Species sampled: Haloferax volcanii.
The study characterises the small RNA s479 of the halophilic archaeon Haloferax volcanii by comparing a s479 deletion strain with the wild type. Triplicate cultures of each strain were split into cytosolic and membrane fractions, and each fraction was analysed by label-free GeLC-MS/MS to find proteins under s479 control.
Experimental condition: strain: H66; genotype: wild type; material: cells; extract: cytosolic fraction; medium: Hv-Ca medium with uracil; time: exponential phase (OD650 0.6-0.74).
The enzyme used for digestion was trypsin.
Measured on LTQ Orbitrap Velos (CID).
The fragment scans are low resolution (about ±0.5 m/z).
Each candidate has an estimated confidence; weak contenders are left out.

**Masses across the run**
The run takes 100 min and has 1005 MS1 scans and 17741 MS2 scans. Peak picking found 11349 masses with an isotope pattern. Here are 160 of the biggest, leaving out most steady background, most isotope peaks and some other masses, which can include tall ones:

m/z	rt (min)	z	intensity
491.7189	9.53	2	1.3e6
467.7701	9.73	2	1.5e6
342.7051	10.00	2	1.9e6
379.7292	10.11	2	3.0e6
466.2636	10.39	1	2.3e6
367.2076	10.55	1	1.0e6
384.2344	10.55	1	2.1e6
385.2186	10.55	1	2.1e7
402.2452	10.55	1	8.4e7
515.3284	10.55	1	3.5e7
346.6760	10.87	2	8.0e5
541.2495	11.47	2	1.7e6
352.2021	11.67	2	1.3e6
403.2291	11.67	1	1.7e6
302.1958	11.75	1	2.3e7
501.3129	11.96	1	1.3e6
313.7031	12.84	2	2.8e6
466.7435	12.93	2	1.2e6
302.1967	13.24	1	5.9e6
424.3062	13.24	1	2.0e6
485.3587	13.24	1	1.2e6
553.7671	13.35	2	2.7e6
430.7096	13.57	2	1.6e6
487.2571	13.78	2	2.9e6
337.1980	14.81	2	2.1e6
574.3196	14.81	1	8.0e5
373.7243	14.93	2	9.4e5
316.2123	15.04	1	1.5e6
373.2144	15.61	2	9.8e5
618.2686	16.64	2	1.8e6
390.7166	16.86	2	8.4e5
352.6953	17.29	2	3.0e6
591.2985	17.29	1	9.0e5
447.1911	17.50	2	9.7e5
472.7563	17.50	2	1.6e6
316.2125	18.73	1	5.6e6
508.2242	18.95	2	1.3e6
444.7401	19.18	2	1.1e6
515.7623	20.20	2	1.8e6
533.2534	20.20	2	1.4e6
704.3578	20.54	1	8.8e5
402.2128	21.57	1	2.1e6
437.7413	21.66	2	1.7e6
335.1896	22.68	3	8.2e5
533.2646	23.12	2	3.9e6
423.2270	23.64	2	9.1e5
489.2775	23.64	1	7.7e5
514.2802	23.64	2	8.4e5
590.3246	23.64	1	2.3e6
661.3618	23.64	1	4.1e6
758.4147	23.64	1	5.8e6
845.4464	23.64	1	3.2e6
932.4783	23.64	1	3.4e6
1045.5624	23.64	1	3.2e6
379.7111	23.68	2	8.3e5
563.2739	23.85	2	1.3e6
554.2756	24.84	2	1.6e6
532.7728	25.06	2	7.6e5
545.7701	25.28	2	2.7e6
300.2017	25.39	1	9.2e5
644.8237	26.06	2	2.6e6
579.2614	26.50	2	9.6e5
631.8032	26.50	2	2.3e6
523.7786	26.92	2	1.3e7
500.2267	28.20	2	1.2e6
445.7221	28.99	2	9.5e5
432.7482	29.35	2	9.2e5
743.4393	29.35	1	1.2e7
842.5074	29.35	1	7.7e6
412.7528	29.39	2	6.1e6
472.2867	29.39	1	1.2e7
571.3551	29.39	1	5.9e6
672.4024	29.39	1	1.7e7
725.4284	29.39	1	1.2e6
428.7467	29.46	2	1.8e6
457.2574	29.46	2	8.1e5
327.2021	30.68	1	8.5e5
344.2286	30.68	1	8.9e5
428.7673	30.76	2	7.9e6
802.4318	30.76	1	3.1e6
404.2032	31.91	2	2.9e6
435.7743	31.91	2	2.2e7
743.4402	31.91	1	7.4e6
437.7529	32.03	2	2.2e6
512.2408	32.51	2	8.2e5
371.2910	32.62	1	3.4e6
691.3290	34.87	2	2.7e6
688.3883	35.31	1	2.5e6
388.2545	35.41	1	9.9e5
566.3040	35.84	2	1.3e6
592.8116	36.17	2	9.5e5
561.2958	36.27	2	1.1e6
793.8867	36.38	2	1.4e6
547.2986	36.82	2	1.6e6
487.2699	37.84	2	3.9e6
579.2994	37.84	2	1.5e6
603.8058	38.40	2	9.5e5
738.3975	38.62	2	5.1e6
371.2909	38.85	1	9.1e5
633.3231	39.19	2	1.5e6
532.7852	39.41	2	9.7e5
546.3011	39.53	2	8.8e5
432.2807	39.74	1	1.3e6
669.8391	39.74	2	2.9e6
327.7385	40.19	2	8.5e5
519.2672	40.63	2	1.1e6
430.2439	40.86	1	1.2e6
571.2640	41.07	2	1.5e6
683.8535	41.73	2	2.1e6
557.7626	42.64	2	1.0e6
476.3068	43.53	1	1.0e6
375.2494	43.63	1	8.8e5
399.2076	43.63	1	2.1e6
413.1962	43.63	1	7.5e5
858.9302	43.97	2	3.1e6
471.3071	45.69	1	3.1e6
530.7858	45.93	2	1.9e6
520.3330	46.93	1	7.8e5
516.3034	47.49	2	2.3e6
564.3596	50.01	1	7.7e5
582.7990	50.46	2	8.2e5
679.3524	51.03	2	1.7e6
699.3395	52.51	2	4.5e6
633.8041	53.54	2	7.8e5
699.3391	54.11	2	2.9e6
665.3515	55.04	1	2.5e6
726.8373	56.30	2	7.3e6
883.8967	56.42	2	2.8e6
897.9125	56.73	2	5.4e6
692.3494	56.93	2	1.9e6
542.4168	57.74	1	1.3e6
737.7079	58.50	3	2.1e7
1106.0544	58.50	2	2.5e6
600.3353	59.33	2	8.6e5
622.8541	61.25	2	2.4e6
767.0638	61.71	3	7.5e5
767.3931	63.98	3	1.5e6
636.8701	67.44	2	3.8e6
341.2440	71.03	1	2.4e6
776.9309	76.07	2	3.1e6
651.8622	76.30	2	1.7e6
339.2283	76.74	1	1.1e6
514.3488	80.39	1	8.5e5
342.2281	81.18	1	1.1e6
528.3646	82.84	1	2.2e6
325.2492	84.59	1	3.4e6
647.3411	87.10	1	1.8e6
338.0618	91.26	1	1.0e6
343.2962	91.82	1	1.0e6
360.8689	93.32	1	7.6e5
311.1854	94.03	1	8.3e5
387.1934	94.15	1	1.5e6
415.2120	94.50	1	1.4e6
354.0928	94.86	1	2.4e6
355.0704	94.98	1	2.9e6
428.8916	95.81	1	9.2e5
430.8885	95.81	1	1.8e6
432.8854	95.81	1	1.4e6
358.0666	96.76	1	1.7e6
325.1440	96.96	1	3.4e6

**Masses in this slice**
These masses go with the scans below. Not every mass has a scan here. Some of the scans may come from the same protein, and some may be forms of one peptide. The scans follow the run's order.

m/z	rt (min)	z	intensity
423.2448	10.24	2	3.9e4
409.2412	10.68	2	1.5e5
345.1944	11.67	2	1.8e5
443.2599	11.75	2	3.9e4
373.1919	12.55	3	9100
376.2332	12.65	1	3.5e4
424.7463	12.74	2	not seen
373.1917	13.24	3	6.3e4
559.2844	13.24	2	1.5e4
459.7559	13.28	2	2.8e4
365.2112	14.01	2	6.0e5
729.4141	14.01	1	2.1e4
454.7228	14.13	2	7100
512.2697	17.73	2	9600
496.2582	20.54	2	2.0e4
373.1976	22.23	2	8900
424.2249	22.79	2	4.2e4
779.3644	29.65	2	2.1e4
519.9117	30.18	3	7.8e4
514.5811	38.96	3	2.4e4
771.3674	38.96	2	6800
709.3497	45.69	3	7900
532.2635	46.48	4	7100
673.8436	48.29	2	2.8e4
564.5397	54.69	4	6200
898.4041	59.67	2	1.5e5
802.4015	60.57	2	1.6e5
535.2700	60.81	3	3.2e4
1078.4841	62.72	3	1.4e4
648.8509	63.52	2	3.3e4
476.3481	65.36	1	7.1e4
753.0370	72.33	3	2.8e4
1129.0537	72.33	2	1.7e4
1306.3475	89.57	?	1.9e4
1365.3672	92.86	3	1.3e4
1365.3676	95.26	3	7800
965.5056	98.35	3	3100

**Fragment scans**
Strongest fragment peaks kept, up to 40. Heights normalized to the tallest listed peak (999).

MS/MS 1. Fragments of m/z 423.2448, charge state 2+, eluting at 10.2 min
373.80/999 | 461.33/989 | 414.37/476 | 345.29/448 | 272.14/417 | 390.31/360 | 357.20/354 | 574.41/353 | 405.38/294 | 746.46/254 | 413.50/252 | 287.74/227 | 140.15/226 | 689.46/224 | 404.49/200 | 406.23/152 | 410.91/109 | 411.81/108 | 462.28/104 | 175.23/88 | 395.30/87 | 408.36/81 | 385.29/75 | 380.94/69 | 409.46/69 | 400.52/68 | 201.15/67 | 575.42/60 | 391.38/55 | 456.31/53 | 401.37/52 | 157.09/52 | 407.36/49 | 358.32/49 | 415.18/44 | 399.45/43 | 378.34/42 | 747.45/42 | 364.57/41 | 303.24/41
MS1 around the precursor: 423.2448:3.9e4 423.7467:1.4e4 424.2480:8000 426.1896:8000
Peaks accounted for: y1 (175.23), y2 (303.24), y3 (390.31), y4 (461.33), y5 (574.41), y5++ (287.74), y6 (689.46), y6++ (345.29), y7 (746.46), y7++ (373.80), b3 (272.14), b4 (385.29), b5 (456.31), b2-NH3 (140.15), precursor-H2O++ (414.37), y3 iso1 (391.38), y4 iso1 (462.28), y5 iso1 (575.42), y7 iso1 (747.45)
Interpretation: VGDIASKR (prob. 99%)
Protein: Large ribosomal subunit protein uL2 (rpl2, A0A558GB24)

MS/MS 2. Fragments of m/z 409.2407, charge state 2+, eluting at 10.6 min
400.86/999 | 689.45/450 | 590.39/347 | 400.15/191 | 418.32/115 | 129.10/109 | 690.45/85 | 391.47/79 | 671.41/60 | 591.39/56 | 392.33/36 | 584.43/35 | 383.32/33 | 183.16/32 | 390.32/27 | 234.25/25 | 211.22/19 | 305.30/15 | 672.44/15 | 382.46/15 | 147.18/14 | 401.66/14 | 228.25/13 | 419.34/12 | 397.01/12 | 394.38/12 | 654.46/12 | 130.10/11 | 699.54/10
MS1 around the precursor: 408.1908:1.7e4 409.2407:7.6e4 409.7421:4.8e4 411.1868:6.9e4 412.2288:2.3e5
Peaks accounted for: y1 (147.18), y2 (234.25), y3 (305.30), y4 (418.32), y6 (590.39), y7 (689.45), b6 (584.43), y1-H2O (129.10), b2-NH3 (211.22), b4-NH3 (383.32), y4 iso1 (419.34), y6 iso1 (591.39), y7 iso1 (690.45)
Interpretation: KVGDIASK (prob. 99%)
Protein: Large ribosomal subunit protein uL2 (rpl2, A0A558GB24)

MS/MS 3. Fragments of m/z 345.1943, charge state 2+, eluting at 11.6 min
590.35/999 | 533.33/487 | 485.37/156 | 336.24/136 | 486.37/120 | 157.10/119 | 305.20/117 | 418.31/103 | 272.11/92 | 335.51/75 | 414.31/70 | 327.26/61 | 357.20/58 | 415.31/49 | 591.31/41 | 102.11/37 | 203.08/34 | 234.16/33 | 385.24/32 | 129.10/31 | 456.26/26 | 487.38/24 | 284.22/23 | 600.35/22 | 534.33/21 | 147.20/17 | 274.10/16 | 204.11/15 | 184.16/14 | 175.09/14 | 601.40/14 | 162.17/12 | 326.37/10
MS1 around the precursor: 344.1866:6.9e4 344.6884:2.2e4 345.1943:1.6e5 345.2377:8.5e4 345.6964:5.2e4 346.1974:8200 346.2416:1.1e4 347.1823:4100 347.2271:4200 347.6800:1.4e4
Relative to scan 2, the neutral mass is about 128.09 Da lighter. The peaks in common include scan 2's y1, y2, y3, y4 and y6. Moved by the same mass: scan 2's b6 to 456.26 (b5 here).
Peaks accounted for: y1 (147.20), y2 (234.16), y3 (305.20), y4 (418.31), y5 (533.33), y6 (590.35), b2 (157.10), b3 (272.11), b4 (385.24), b5 (456.26), a4 (357.20), precursor-H2O++ (336.24), y5 iso1 (534.33), y6 iso1 (591.31)
Interpretation: VGDIASK (prob. 99%)
Protein: Large ribosomal subunit protein uL2 (rpl2, A0A558GB24)

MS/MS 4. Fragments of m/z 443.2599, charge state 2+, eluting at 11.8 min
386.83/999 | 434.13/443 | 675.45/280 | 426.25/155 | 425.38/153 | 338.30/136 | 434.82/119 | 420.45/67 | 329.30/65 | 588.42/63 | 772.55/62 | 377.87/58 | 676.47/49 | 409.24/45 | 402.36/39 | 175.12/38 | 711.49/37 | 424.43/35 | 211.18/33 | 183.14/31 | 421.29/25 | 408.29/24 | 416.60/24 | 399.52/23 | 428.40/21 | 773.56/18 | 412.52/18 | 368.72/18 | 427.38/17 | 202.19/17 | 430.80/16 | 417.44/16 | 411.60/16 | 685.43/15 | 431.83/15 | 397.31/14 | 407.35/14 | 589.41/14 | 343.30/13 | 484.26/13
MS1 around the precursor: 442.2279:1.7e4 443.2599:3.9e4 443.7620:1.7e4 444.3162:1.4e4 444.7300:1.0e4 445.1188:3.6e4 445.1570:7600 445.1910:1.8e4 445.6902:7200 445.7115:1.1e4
Peaks accounted for: y1 (175.12), y3 (402.36), y5 (588.42), y6 (675.45), y6++ (338.30), y7 (772.55), y7++ (386.83), b2 (211.18), b5 (484.26), b7 (711.49), a2 (183.14), precursor-H2O++ (434.13), y5 iso1 (589.41), y6 iso1 (676.47), y7 iso1 (773.56)
Interpretation: LPSGEVKR (prob. 98%)
Protein: Large ribosomal subunit protein uL2 (rpl2, A0A558GB24)

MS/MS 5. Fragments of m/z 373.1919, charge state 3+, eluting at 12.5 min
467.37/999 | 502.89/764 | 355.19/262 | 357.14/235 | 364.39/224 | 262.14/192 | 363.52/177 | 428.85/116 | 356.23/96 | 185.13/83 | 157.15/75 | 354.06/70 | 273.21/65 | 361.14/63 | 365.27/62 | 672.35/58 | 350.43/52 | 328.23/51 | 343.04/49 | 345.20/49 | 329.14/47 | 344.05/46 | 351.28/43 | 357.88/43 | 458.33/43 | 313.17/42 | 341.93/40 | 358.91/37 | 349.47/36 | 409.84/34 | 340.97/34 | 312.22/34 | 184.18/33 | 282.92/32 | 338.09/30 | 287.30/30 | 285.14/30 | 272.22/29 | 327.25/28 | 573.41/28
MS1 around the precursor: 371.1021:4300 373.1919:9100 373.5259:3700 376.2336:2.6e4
Peaks accounted for: y2 (262.14), y7++ (409.84), y8++ (467.37), y9++ (502.89), b2 (185.13), b8++ (428.85), a3 (272.22)
Interpretation: LADREGVDSR (prob. 90%)
Protein: Sulfite exporter TauE/SafE family protein (JK351_10190, A0A8T5C0W1)

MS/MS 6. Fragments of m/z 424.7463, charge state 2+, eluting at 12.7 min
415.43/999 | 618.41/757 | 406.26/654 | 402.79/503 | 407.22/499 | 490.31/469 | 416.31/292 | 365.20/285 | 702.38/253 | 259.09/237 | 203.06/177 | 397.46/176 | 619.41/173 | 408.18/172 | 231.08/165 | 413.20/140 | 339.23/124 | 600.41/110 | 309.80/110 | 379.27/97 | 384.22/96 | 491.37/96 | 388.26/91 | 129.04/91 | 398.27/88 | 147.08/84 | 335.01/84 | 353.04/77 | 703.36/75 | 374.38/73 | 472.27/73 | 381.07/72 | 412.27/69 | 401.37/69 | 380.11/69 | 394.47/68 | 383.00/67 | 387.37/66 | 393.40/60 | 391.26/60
Peaks accounted for: y1 (147.08), y3 (393.40), y4 (490.31), y5 (618.41), y5++ (309.80), y6++ (374.38), b2 (231.08), b6 (702.38), y1-H2O (129.04), y4-H2O (472.27), a2 (203.06), precursor-H2O++ (415.43), y4 iso1 (491.37), y5 iso1 (619.41), b6 iso1 (703.36)
Interpretation: TEKPFVK (prob. 85%) or TETTRLK (prob. 5%)
Protein: Large ribosomal subunit protein uL2 (rpl2, A0A558GB24)

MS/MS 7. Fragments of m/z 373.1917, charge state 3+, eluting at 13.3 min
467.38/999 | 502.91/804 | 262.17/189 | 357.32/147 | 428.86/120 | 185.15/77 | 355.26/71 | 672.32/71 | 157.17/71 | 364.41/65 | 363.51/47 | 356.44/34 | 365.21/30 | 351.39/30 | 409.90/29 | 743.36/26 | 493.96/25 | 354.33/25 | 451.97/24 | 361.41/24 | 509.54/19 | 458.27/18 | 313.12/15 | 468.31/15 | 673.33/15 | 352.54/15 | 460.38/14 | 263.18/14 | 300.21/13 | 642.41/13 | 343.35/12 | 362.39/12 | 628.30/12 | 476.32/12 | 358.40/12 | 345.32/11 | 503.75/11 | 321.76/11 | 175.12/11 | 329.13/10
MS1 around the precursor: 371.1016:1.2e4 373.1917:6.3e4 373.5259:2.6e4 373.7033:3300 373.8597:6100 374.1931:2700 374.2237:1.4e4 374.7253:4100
The same precursor as scan 5. The peaks in common include scan 5's b2, b8++, y2, y7++, y8++ and y9++.
Peaks accounted for: y2 (262.17), y7++ (409.90), y8++ (467.38), y9++ (502.91), b2 (185.15), b8++ (428.86)
Interpretation: LADREGVDSR (prob. 99%)
Protein: Sulfite exporter TauE/SafE family protein (JK351_10190, A0A8T5C0W1)

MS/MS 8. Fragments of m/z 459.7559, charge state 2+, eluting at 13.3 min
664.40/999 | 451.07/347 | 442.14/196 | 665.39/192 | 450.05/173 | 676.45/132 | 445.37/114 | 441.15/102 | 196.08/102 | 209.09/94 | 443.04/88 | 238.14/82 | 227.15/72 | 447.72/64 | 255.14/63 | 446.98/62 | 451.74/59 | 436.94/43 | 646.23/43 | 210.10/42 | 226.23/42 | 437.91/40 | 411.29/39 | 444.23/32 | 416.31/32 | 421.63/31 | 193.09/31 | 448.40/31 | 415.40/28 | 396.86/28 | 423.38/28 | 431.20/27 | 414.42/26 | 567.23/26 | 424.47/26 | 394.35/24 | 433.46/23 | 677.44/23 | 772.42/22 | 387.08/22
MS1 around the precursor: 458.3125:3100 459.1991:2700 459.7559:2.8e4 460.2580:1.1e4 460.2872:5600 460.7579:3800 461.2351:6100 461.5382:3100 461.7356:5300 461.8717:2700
Peaks accounted for: -
Interpretation: unknown

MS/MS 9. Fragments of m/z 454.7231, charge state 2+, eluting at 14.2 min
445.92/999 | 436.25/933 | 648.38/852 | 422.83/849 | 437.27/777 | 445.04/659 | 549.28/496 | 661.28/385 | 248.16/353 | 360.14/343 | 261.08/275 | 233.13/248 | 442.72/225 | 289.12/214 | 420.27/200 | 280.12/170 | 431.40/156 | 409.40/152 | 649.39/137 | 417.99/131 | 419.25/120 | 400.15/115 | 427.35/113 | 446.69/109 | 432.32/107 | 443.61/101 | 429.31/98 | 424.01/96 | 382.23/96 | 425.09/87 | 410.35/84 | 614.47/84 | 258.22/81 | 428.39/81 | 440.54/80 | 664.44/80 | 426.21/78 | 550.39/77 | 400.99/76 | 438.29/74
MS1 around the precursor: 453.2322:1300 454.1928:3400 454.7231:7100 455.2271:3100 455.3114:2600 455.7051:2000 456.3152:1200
Peaks accounted for: y2 (248.16), y4 (420.27), y5 (549.28), y6 (648.38), b2 (261.08), b3 (360.14), b6 (661.28), a2 (233.13), precursor-H2O++ (445.92), y5 iso1 (550.39), y6 iso1 (649.39)
Interpretation: M[+15.9949]LVEGDTK (prob. 99%)
Protein: CBS domain-containing protein (FQA18_03875, A0A558GDP7)

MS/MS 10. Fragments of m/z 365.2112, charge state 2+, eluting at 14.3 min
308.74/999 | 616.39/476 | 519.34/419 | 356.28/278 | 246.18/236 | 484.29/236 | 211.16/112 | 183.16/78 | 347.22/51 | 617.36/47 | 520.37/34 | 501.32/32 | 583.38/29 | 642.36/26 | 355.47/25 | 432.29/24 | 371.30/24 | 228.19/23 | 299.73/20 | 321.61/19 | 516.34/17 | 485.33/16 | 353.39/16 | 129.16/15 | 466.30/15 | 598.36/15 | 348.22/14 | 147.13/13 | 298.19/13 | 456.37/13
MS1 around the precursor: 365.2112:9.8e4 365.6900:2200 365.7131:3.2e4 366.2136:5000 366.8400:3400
Against scan 4, the neutral mass is about 156.10 Da lighter. Shared peaks include scan 4's b2 and b5. Moved by the same mass, divided by the ion's charge: that scan's y3 to 246.18 (y2 here), y5 to 432.29 (y4 here), y6 to 519.34 (y5 here), y7 to 616.39 (y6 here), y7++ to 308.74 (y6++ here).
Peaks accounted for: y1 (147.13), y2 (246.18), y4 (432.29), y5 (519.34), y6 (616.39), y6++ (308.74), b2 (211.16), b5 (484.29), b6 (583.38), y2-H2O (228.19), y5-H2O (501.32), y6-H2O++ (299.73), b5-H2O (466.30), a2 (183.16), precursor-H2O++ (356.28), b5 iso1 (485.33), y5 iso1 (520.37), y6 iso1 (617.36)
Interpretation: LPSGEVK (prob. 99%)
Protein: Large ribosomal subunit protein uL2 (rpl2, A0A558GB24)

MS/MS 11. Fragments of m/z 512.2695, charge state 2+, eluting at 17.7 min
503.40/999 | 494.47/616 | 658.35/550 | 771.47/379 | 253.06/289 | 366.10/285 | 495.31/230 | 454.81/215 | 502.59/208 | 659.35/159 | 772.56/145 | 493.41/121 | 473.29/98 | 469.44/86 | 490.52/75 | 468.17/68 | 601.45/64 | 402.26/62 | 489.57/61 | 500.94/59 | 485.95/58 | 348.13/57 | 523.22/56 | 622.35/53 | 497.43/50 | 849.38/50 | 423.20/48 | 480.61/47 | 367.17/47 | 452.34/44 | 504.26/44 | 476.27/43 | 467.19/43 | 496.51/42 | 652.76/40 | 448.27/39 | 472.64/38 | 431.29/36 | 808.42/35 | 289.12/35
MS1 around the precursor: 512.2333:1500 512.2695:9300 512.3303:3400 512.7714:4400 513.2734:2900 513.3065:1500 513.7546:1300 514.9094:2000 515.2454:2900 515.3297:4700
Peaks accounted for: y2 (289.12), y3 (402.26), y4 (473.29), y5 (601.45), y6 (658.35), y7 (771.47), y8++ (454.81), b2 (253.06), b3 (366.10), b4 (423.20), b6 (622.35), b8 (849.38), b3-H2O (348.13), a5 (523.22), precursor-H2O++ (503.40), b3 iso1 (367.17), y6 iso1 (659.35), y7 iso1 (772.56)
Interpretation: DHLGQAINR (prob. 99%)
Protein: CBS domain-containing protein (FQA18_03875, A0A558GDP7)

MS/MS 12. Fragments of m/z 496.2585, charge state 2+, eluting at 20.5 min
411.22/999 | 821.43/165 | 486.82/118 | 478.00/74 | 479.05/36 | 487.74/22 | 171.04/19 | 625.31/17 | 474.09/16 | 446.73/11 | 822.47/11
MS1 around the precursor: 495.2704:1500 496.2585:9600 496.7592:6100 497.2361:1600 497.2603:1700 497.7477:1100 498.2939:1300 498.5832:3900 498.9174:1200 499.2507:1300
Peaks accounted for: y7 (821.43), y7++ (411.22), b2 (171.04), precursor-H2O++ (486.82), y7 iso1 (822.47)
Interpretation: VAPVYEGEK (prob. 90%)
Protein: CBS domain-containing protein (FQA18_03875, A0A558GDP7)

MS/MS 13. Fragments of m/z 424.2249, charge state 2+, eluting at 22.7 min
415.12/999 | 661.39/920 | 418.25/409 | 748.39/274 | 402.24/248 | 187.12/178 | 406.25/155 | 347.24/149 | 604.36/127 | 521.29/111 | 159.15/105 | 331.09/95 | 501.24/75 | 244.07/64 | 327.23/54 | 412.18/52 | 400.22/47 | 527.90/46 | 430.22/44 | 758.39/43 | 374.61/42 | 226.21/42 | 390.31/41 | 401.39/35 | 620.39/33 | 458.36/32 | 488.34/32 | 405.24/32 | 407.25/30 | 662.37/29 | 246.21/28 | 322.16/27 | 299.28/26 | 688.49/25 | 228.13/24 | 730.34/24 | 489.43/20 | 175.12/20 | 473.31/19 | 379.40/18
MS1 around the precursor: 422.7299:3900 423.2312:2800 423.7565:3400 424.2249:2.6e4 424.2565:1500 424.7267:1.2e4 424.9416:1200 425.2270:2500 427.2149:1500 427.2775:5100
Peaks accounted for: y1 (175.12), y2 (246.21), y3 (347.24), y4 (418.25), y5 (604.36), y6 (661.39), y6++ (331.09), y7 (748.39), b2 (187.12), b3 (244.07), b4 (430.22), b5 (501.24), y2-H2O (228.13), y4-H2O (400.22), y7-H2O (730.34), b3-H2O (226.21), b4-H2O (412.18), a4 (402.24), precursor-H2O++ (415.12), y6 iso1 (662.37)
Interpretation: VSGWATAR (prob. 99%)
Protein: Sulfite exporter TauE/SafE family protein (JK351_10190, A0A8T5C0W1)

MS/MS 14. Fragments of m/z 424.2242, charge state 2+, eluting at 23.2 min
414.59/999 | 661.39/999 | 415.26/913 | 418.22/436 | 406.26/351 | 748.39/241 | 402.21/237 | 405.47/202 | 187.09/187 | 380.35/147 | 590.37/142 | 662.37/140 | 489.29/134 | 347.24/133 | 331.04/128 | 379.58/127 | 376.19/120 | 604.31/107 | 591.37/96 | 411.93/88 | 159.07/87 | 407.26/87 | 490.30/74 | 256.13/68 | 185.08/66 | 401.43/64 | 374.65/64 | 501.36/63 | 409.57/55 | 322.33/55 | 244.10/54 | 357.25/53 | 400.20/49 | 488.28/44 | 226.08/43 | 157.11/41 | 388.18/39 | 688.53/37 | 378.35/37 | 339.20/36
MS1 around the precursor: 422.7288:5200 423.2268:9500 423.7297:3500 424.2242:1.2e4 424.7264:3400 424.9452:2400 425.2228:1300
The same precursor as scan 13 and at about the same time. Shared peaks include that scan's b2, b3, b5, y3, y4, y5, y6 and y7.
Peaks accounted for: y3 (347.24), y4 (418.22), y5 (604.31), y6 (661.39), y7 (748.39), y7++ (374.65), b2 (187.09), b3 (244.10), b5 (501.36), y1-H2O (157.11), y4-H2O (400.20), b3-H2O (226.08), a4 (402.21), precursor-H2O++ (415.26), immonium W (159.07), y6 iso1 (662.37)
Interpretation: VSGWATAR (prob. 99%)
Protein: Sulfite exporter TauE/SafE family protein (JK351_10190, A0A8T5C0W1)

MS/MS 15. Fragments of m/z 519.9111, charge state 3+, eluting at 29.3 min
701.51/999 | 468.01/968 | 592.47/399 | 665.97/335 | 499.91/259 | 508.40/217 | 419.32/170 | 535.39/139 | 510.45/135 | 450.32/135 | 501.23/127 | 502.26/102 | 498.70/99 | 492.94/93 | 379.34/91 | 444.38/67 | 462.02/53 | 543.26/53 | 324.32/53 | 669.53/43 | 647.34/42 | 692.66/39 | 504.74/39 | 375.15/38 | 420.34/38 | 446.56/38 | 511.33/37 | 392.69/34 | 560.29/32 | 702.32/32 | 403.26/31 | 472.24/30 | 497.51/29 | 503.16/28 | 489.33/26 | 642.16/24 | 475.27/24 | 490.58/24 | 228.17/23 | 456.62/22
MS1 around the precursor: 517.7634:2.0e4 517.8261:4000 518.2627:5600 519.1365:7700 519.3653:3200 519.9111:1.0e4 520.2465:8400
Peaks accounted for: y5 (403.26), y7 (647.34), y8++ (392.69), y9++ (450.32), y10++ (499.91), y11++ (535.39), y12++ (592.47), y13++ (665.97), y14++ (701.51), y14+++ (468.01), y15+++ (501.23), b3 (228.17), b4 (375.15), b5 (489.33), b6 (560.29), b10++ (504.74), b6-NH3 (543.26)
Interpretation: GVAM[+15.9949]NAVDHPFGGGGR (prob. 99%)
Protein: Large ribosomal subunit protein uL2 (rpl2, A0A558GB24)

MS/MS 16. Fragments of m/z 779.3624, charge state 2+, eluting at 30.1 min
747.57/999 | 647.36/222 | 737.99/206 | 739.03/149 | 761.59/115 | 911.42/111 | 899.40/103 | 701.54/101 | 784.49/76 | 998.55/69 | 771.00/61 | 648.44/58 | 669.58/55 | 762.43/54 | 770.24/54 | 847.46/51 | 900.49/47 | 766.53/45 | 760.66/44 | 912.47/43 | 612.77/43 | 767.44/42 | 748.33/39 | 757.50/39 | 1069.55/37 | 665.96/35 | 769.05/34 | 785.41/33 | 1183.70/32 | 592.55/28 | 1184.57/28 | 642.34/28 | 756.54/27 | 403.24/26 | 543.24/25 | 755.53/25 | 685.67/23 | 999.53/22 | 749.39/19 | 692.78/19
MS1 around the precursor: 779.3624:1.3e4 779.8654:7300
The same neutral mass as scan 15, in a different charge state. The peaks in common include that scan's y5, y7, y13++ and y14++.
Peaks accounted for: y5 (403.24), y7 (647.36), y8 (784.49), y9 (899.40), y10 (998.55), y11 (1069.55), y12 (1183.70), y13++ (665.96), y14++ (701.54), b9 (911.42), b6-NH3 (543.24), b7-NH3 (642.34), b8-NH3 (757.50), y7 iso1 (648.44), y8 iso1 (785.41), y9 iso1 (900.49), b9 iso1 (912.47), y10 iso1 (999.53)
Interpretation: GVAM[+15.9949]NAVDHPFGGGGR (prob. 99%)
Protein: Large ribosomal subunit protein uL2 (rpl2, A0A558GB24)

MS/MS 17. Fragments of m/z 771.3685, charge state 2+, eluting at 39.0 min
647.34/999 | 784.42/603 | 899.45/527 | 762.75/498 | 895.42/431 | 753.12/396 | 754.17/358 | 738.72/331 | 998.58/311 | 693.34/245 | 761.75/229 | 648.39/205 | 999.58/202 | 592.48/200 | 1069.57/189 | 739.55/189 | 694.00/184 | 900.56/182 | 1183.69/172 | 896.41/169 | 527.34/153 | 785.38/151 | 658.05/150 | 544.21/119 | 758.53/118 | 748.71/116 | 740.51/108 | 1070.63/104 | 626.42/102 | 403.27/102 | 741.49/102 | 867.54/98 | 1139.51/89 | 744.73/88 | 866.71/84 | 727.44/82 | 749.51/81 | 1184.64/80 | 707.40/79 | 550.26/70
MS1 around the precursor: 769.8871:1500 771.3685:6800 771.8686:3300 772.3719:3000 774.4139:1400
Against scan 16, this peptide measures about 15.99 Da lighter. Shared peaks include that scan's y5, y7, y8, y9, y10, y11 and y12. Moved by the same mass, divided by the ion's charge: that scan's b9 to 895.42, y13++ to 658.05, y14++ to 693.34.
Peaks accounted for: y5 (403.27), y6 (550.26), y7 (647.34), y8 (784.42), y9 (899.45), y10 (998.58), y11 (1069.57), y12 (1183.69), y12++ (592.48), y13++ (658.05), y14++ (693.34), b6 (544.21), b8 (758.53), b9 (895.42), b11 (1139.51), b6-NH3 (527.34), b7-NH3 (626.42), precursor-H2O++ (762.75), y7 iso1 (648.39), y8 iso1 (785.38), b9 iso1 (896.41), y9 iso1 (900.56), y10 iso1 (999.58), y11 iso1 (1070.63), y12 iso1 (1184.64)
Interpretation: GVAMNAVDHPFGGGGR (prob. 99%)
Protein: Large ribosomal subunit protein uL2 (rpl2, A0A558GB24)

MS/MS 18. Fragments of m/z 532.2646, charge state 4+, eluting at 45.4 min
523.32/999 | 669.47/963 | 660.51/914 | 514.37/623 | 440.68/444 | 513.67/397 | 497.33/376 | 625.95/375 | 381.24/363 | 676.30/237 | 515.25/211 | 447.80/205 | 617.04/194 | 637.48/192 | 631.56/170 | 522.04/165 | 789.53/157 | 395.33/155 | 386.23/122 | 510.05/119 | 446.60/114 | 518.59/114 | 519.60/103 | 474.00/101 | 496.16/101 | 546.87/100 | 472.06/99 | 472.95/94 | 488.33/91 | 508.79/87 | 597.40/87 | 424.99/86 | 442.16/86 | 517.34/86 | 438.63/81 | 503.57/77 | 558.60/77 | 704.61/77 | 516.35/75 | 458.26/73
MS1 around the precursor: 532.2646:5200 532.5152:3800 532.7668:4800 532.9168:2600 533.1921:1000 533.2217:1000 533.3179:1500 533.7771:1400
Peaks accounted for: y4 (458.26), y9++ (497.33), y10++ (546.87), y11++ (597.40), y12++ (625.95), y13++ (669.47), b6 (676.30), b7 (789.53), b7++ (395.33), b4-H2O (442.16), b12++ or y12-H2O++ (617.04)
Interpretation: SEDKDTISGTVVGIEHDPAR (prob. 90%)
Protein: Large ribosomal subunit protein uL2 (rpl2, A0A558GB24)

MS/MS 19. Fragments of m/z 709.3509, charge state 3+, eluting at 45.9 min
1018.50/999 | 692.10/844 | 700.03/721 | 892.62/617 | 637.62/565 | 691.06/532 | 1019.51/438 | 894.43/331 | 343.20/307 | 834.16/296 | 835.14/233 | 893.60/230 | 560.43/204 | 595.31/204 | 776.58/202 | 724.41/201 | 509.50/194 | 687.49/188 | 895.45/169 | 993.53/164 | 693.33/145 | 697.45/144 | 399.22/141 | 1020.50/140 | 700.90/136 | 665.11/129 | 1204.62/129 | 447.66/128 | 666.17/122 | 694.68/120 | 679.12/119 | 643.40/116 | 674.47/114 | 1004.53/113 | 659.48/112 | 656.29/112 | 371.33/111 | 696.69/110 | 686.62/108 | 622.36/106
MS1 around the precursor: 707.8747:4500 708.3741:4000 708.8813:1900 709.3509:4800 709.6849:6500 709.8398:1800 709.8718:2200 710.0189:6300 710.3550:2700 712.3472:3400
Peaks accounted for: y3 (343.20), y5 (595.31), y6 (724.41), y8 (894.43), y8++ (447.66), y9 (993.53), y15++ (776.58), y16++ (834.16), y18+++ (637.62), b17++ (892.62), y8 iso1 (895.45)
Interpretation: SEDKDTISGTVVGIEHDPAR (prob. 90%)
Protein: Large ribosomal subunit protein uL2 (rpl2, A0A558GB24)

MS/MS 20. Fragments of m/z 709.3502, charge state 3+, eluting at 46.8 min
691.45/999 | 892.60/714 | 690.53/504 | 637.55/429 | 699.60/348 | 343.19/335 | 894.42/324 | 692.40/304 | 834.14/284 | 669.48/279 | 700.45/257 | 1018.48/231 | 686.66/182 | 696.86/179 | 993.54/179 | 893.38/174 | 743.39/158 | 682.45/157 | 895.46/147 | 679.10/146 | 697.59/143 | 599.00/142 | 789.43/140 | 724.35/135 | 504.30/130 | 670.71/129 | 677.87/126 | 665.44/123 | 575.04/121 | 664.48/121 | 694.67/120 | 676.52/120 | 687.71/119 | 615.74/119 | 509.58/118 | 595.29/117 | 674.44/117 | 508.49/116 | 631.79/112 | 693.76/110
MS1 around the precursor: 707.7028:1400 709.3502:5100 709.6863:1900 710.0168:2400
Same precursor as scan 19. Recurring here: that scan's b17++, y3, y5, y6, y8, y9, y16++ and y18+++.
Peaks accounted for: y3 (343.19), y5 (595.29), y6 (724.35), y8 (894.42), y9 (993.54), y13++ (669.48), y16++ (834.14), y18+++ (637.55), b7 (789.43), b17++ (892.60), y8 iso1 (895.46)
Interpretation: SEDKDTISGTVVGIEHDPAR (prob. 90%)
Protein: Large ribosomal subunit protein uL2 (rpl2, A0A558GB24)

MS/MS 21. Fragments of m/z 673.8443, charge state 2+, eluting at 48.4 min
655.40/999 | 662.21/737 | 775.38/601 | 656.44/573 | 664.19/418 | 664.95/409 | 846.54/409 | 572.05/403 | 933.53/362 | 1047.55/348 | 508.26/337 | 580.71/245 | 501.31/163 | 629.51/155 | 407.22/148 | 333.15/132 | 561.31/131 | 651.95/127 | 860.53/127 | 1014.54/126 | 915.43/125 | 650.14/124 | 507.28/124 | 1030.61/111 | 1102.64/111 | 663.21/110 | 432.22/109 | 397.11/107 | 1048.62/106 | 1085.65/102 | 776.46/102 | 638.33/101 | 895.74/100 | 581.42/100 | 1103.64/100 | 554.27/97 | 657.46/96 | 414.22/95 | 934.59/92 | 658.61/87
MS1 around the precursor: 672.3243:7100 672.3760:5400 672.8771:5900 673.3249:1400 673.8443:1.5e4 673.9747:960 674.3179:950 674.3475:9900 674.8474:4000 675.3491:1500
Peaks accounted for: y3 (333.15), y4 (432.22), y5 (561.31), y6 (662.21), y7 (775.38), y8 (846.54), y9 (933.53), y10 (1047.55), y12++ (638.33), b4 (414.22), b5 (501.31), b9 (915.43), b10 (1014.54), b11 (1085.65), y12-H2O++ (629.51), b4-NH3 (397.11), b6-H2O (554.27), y6 iso1 (663.21), y7 iso1 (776.46), y9 iso1 (934.59), y10 iso1 (1048.62)
Interpretation: ADINSAITEVADK (prob. 99%)
Protein: CBS domain-containing protein (FQA18_03875, A0A558GDP7)

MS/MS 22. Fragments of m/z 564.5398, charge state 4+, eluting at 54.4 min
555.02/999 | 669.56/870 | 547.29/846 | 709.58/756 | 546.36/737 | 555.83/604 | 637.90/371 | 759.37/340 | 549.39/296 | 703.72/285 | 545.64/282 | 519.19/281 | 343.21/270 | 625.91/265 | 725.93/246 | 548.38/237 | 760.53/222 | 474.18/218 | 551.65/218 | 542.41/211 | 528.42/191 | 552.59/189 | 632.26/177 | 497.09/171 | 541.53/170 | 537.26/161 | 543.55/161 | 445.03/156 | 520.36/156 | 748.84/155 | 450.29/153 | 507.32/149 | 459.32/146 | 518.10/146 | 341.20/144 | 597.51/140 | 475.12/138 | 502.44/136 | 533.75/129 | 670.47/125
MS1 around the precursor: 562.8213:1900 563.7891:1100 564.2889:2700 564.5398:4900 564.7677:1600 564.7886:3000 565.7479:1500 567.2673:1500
Peaks accounted for: y3 (343.21), y10++ (547.29), y11++ (597.51), y12++ (625.91), y13++ (669.56), y14++ (725.93), b8++ (459.32), b14++ or y20+++ (709.58)
Interpretation: KSEDKDTISGTVVGIEHDPAR selected as M+1 (prob. 99%)
Protein: Large ribosomal subunit protein uL2 (rpl2, A0A558GB24)

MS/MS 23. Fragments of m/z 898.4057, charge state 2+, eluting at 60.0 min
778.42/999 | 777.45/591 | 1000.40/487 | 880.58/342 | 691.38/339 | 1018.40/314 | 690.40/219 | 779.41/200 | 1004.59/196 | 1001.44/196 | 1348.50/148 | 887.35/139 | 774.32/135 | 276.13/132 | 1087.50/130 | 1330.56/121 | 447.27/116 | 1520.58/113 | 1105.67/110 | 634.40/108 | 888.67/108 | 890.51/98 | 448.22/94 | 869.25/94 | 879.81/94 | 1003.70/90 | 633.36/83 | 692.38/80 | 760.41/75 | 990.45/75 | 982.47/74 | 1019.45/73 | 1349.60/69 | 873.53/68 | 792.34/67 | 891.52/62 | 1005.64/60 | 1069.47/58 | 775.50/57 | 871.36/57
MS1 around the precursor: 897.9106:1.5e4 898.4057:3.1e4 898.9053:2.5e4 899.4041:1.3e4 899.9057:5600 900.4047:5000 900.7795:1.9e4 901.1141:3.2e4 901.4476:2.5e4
Peaks accounted for: -
Interpretation: not identified

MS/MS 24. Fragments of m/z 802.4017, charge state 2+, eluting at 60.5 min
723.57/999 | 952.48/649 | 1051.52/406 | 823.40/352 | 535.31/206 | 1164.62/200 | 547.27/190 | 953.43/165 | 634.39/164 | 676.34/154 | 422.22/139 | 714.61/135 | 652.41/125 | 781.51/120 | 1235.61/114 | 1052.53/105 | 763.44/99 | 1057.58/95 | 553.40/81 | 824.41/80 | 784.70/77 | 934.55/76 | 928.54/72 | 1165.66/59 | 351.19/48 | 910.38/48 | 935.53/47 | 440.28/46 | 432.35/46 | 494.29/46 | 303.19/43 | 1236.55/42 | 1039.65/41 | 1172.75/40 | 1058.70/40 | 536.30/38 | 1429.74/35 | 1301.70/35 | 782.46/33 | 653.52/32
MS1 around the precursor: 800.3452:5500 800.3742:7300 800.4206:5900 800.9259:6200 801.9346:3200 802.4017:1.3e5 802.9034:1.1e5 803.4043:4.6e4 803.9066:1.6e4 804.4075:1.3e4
Peaks accounted for: y2 (303.19), y3 (432.35), y4 (547.27), y5 (676.34), y6 (823.40), y7 (952.48), y8 (1051.52), y9 (1164.62), y10 (1235.61), y12++ (723.57), b5 (440.28), b6 (553.40), b7 (652.41), b8 (781.51), b9 (928.54), b10 (1057.58), b11 (1172.75), b12 (1301.70), b13 (1429.74), y7-H2O (934.55), y12-H2O++ (714.61), b4-H2O (351.19), b5-H2O (422.22), b6-H2O (535.31), b7-H2O (634.39), b8-H2O (763.44), b10-H2O (1039.65), b6-H2O iso1 (536.30), b7 iso1 (653.52), b8 iso1 (782.46), y6 iso1 (824.41), y7-H2O iso1 (935.53), y7 iso1 (953.43), y8 iso1 (1052.53), b10 iso1 (1058.70), y9 iso1 (1165.66), y10 iso1 (1236.55)
Interpretation: SAPIALVEFEDEQR (prob. 99%)
Protein: Large ribosomal subunit protein uL2 (rpl2, A0A558GB24)

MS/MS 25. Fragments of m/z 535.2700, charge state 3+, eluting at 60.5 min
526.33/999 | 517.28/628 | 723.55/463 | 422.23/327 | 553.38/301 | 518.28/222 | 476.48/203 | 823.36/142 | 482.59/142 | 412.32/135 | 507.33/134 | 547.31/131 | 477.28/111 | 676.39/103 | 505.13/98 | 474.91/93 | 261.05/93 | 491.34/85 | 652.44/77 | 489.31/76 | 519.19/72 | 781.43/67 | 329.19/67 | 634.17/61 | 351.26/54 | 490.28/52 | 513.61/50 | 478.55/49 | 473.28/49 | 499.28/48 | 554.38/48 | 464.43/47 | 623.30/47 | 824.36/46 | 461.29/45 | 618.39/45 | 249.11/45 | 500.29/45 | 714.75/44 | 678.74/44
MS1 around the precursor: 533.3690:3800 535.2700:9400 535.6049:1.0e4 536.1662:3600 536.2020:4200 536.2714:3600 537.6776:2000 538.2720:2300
Same neutral mass as scan 24, in a different charge state and at about the same time. The peaks in common include that scan's b6, b7, b8, y4, y5, y6 and y12++.
Peaks accounted for: y4 (547.31), y5 (676.39), y6 (823.36), y8++ (526.33), y10++ (618.39), y12++ (723.55), b6 (553.38), b7 (652.44), b8 (781.43), y8-H2O++ (517.28), b4-H2O (351.26), b5-H2O (422.23), a5 or y6++ (412.32), b6 iso1 (554.38), y6 iso1 (824.36)
Interpretation: SAPIALVEFEDEQR (prob. 99%)
Protein: Large ribosomal subunit protein uL2 (rpl2, A0A558GB24)

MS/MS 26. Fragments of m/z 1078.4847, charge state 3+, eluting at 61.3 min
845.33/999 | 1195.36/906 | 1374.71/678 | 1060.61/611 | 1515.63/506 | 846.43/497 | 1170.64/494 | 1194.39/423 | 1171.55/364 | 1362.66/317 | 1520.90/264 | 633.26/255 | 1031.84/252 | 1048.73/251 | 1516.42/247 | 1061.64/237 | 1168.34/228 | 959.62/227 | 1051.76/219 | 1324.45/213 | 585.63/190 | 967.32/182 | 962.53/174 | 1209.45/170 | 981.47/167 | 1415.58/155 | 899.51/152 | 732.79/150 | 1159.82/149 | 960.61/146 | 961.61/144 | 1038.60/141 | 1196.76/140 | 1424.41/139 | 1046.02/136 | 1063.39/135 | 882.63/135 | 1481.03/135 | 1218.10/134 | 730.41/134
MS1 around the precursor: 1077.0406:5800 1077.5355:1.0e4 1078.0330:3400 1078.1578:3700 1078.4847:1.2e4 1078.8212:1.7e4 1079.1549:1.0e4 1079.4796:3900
Peaks accounted for: y6 (633.26), y8 (845.33), y11 (1170.64), y27++ (1324.45), y28++ (1374.71), y29++ (1424.41), b10 (959.62), b15 (1362.66), b17 (1520.90), b25++ (1195.36), b31++ (1515.63), y7-H2O (730.41), y8 iso1 (846.43), b10 iso1 (960.61), y11 iso1 (1171.55)
Interpretation: LSVSVTGAEN[+0.9840]GSGDSASLADDEPDIPDPM[+15.9949]NAGK (prob. 20%) or LSVSVTGAENGSGDSASLADDEPDIPDPM[+15.9949]N[+0.9840]AGK (prob. 15%) or LSVSVTGAENGSGDSASLADDEPDIPDPM[+15.9949]NAGK selected as M+1 (prob. 15%)
Protein: Type IV pilin N-terminal domain-containing protein (JK351_10340, A0A8T5CZW9), if the peptide is right

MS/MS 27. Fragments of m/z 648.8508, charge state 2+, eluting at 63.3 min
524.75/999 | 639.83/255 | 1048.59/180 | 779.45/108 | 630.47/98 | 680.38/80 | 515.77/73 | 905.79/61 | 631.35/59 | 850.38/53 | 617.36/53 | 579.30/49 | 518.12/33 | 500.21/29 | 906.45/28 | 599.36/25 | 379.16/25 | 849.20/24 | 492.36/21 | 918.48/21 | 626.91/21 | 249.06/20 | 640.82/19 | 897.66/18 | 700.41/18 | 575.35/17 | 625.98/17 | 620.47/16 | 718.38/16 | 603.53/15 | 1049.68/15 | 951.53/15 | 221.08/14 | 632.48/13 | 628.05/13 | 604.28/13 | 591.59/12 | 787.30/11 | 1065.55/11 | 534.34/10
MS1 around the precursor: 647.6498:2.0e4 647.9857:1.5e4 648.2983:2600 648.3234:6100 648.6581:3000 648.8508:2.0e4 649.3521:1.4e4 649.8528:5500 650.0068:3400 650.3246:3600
Peaks accounted for: y3 (379.16), y4 (492.36), y5 (579.30), y6 (680.38), y7 (779.45), y8 (850.38), y10 (1048.59), y10++ (524.75), b2 (249.06), b5 (518.12), b6 (617.36), b7 (718.38), b9 (918.48), b10 (1065.55), y10-H2O++ (515.77), b5-H2O (500.21), b6-H2O (599.36), precursor-H2O++ (639.83), y10 iso1 (1049.68)
Interpretation: FTPTAVTSLFGR (prob. 99%)
Protein: Sulfite exporter TauE/SafE family protein (JK351_10190, A0A8T5C0W1)

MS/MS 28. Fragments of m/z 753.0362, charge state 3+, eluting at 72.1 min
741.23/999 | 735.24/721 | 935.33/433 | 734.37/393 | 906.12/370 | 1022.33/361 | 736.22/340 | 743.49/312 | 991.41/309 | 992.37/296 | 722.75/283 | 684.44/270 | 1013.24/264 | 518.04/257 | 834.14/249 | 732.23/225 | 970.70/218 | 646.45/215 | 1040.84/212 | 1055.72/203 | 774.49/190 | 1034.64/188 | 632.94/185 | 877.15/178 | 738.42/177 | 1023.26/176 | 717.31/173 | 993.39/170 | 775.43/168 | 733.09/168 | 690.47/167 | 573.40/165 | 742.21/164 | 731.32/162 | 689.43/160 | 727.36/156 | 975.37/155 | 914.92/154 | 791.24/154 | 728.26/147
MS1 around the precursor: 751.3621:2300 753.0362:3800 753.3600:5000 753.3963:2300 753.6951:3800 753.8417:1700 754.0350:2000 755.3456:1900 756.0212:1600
Peaks accounted for: y5 (646.45), y6 (774.49), y8 (1034.64), y10++ (632.94), y16++ (914.92), y18++ (1022.33), b6 (573.40), b17++ (935.33), b18++ (991.41)
Interpretation: ITDVGSDAAYTEFIQQELTR (prob. 90%)
Protein: Small ribosomal subunit protein eS1 (rps3ae, A0A8T5CTT4)

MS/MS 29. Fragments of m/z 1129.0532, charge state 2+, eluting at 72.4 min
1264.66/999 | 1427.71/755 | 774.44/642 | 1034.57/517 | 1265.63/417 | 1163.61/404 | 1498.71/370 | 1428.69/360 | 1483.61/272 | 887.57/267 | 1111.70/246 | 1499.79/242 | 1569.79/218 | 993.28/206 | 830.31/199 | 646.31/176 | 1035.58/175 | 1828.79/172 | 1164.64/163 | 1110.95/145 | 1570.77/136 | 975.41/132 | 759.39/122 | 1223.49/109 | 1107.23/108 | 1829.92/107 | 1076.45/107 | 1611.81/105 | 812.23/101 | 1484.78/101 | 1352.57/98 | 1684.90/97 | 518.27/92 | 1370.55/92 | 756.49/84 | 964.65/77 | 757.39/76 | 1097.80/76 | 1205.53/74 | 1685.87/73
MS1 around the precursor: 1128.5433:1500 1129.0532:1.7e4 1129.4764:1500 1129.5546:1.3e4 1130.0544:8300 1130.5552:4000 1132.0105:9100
Same neutral mass as scan 28, in a different charge state and at about the same time. Shared peaks include scan 28's y5, y6 and y8.
Peaks accounted for: y4 (518.27), y5 (646.31), y6 (774.44), y7 (887.57), y8 (1034.57), y9 (1163.61), y10 (1264.66), y11 (1427.71), y12 (1498.71), y13 (1569.79), y14 (1684.90), y16 (1828.79), y17++ (964.65), b8 (759.39), b9 (830.31), b12 (1223.49), b13 (1370.55), b14 (1483.61), b15 (1611.81), b9-H2O (812.23), b10-H2O (975.41), b11-H2O (1076.45), b12-H2O (1205.53), b13-H2O (1352.57), y8 iso1 (1035.58), y9 iso1 (1164.64), y10 iso1 (1265.63), y11 iso1 (1428.69), b14 iso1 (1484.78), y12 iso1 (1499.79), y13 iso1 (1570.77), y14 iso1 (1685.87), y16 iso1 (1829.92)
Interpretation: ITDVGSDAAYTEFIQQELTR (prob. 99%)
Protein: Small ribosomal subunit protein eS1 (rps3ae, A0A8T5CTT4)

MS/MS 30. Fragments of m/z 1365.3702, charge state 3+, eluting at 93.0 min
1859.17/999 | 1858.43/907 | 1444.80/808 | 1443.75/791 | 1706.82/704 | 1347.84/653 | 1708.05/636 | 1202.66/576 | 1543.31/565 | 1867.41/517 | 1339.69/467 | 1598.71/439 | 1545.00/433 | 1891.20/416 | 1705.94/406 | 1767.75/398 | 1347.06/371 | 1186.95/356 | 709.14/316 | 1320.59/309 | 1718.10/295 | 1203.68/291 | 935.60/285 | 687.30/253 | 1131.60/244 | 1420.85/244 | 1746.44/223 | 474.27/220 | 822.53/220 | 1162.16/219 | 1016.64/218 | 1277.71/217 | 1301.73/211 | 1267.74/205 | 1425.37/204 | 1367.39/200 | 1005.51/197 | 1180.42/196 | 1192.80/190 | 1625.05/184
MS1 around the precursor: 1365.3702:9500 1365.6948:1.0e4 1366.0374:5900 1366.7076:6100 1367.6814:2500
Peaks accounted for: y14 (1625.05), y24++ (1339.69), b31++ (1718.10), b32++ (1767.75), b34++ (1867.41), y15-NH3 (1706.82), b34-H2O++ (1858.43)
Interpretation: QYGIITQDAILEAVLDNLDALTVEQ[+0.9840]IYTDDVVTVGER (prob. 20%) or QYGIITQDAILEAVLDN[+0.9840]LDALTVEQIYTDDVVTVGER (prob. 10%)
Protein: CBS domain-containing protein (FQA18_03875, A0A558GDP7), if the peptide is right

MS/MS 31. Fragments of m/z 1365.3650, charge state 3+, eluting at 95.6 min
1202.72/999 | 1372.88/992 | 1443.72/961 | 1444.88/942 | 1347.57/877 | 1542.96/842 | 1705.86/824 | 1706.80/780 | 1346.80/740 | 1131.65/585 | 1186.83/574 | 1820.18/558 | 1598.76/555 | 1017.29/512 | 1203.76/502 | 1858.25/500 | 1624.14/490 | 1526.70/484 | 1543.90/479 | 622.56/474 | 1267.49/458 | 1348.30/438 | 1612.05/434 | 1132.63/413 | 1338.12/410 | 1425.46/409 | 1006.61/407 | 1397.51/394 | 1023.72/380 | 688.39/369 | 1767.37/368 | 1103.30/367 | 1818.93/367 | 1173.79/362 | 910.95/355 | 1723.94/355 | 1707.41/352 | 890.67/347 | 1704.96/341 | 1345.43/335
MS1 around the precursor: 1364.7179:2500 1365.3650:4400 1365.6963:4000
Peaks accounted for: -
Interpretation: no reliable match

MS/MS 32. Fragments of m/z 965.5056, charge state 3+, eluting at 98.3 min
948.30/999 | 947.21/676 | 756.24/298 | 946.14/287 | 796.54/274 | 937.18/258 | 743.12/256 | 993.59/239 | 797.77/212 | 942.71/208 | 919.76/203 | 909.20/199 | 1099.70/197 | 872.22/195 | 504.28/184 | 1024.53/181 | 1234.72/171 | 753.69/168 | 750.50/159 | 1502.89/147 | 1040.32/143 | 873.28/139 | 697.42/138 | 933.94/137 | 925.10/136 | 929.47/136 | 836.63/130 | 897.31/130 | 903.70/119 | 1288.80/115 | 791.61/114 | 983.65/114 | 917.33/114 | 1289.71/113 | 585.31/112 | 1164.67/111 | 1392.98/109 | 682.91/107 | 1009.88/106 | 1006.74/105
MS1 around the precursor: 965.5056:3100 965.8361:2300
Peaks accounted for: y5 (697.42), y6 (796.54), y8 (1024.53), y10 (1288.80), y12 (1502.89), y20+++ (791.61), b13 (1392.98), b14++ (753.69), b18++ (993.59), b20++ (1099.70), y12-H2O++ (743.12), y21-H2O++ (1234.72), b7-NH3 (750.50), y10 iso1 (1289.71)
Interpretation: LPVVNDEGRLEGILTTYDLVEFM[+15.9949]VR (prob. 90%)
Protein: CBS domain-containing protein (FQA18_03875, A0A558GDP7)

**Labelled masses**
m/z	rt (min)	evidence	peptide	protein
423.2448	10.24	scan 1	VGDIASKR	rpl2
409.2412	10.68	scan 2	KVGDIASK	rpl2
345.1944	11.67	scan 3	VGDIASK	rpl2
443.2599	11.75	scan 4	LPSGEVKR	rpl2
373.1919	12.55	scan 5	LADREGVDSR	Sulfite exporter TauE/SafE family protein (A0A8T5C0W1)
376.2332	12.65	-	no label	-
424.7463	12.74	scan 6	TEKPFVK	rpl2
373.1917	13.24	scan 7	LADREGVDSR	Sulfite exporter TauE/SafE family protein (A0A8T5C0W1)
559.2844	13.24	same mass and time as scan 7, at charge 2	LADREGVDSR	Sulfite exporter TauE/SafE family protein (A0A8T5C0W1)
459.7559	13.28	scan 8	no label	-
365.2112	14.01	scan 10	LPSGEVK	rpl2
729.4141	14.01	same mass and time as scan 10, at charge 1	LPSGEVK	rpl2
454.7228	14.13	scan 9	M[+15.9949]LVEGDTK	CBS domain-containing protein (A0A558GDP7)
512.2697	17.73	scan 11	DHLGQAINR	CBS domain-containing protein (A0A558GDP7)
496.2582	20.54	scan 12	VAPVYEGEK	CBS domain-containing protein (A0A558GDP7)
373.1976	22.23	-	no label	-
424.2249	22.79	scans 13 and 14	VSGWATAR	Sulfite exporter TauE/SafE family protein (A0A8T5C0W1)
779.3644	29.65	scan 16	GVAM[+15.9949]NAVDHPFGGGGR	rpl2
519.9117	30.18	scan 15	GVAM[+15.9949]NAVDHPFGGGGR	rpl2
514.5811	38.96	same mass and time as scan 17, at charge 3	GVAMNAVDHPFGGGGR	rpl2
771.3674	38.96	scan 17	GVAMNAVDHPFGGGGR	rpl2
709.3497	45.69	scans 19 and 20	SEDKDTISGTVVGIEHDPAR	rpl2
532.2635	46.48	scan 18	SEDKDTISGTVVGIEHDPAR	rpl2
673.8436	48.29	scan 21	ADINSAITEVADK	CBS domain-containing protein (A0A558GDP7)
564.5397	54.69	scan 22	KSEDKDTISGTVVGIEHDPAR selected as M+1	rpl2
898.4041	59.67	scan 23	no label	-
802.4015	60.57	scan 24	SAPIALVEFEDEQR	rpl2
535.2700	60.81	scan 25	SAPIALVEFEDEQR	rpl2
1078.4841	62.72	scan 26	LSVSVTGAEN[+0.9840]GSGDSASLADDEPDIPDPM[+15.9949]NAGK (only a guess)	Type IV pilin N-terminal domain-containing protein (A0A8T5CZW9), if the peptide is right
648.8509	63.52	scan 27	FTPTAVTSLFGR	Sulfite exporter TauE/SafE family protein (A0A8T5C0W1)
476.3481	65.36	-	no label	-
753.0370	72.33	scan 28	ITDVGSDAAYTEFIQQELTR	rps3ae
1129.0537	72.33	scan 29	ITDVGSDAAYTEFIQQELTR	rps3ae
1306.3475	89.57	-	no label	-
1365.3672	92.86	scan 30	QYGIITQDAILEAVLDNLDALTVEQ[+0.9840]IYTDDVVTVGER (only a guess)	CBS domain-containing protein (A0A558GDP7), if the peptide is right
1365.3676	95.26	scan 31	no label	-
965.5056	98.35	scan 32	LPVVNDEGRLEGILTTYDLVEFM[+15.9949]VR	CBS domain-containing protein (A0A558GDP7)

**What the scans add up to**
- Scans 1, 2, 3, 4, 6, 10, 15, 16, 17, 18, 19, 20, 22, 24 and 25: 10 peptides of Large ribosomal subunit protein uL2 (rpl2, A0A558GB24). These scans cover residues 32-66, 140-147, 165-171, 191-206 and 224-232 of its 241 residues.
- Scans 5, 7, 13, 14 and 27: 3 peptides of Sulfite exporter TauE/SafE family protein (JK351_10190, A0A8T5C0W1). These scans cover residues 45-54 and 133-152 of its 264 residues.
- Scans 9, 11, 12, 21 and 32: 5 peptides of CBS domain-containing protein (FQA18_03875, A0A558GDP7). These scans cover residues 85-101, 139-147, 156-180 and 282-294 of its 380 residues. Scan 30 may belong here too.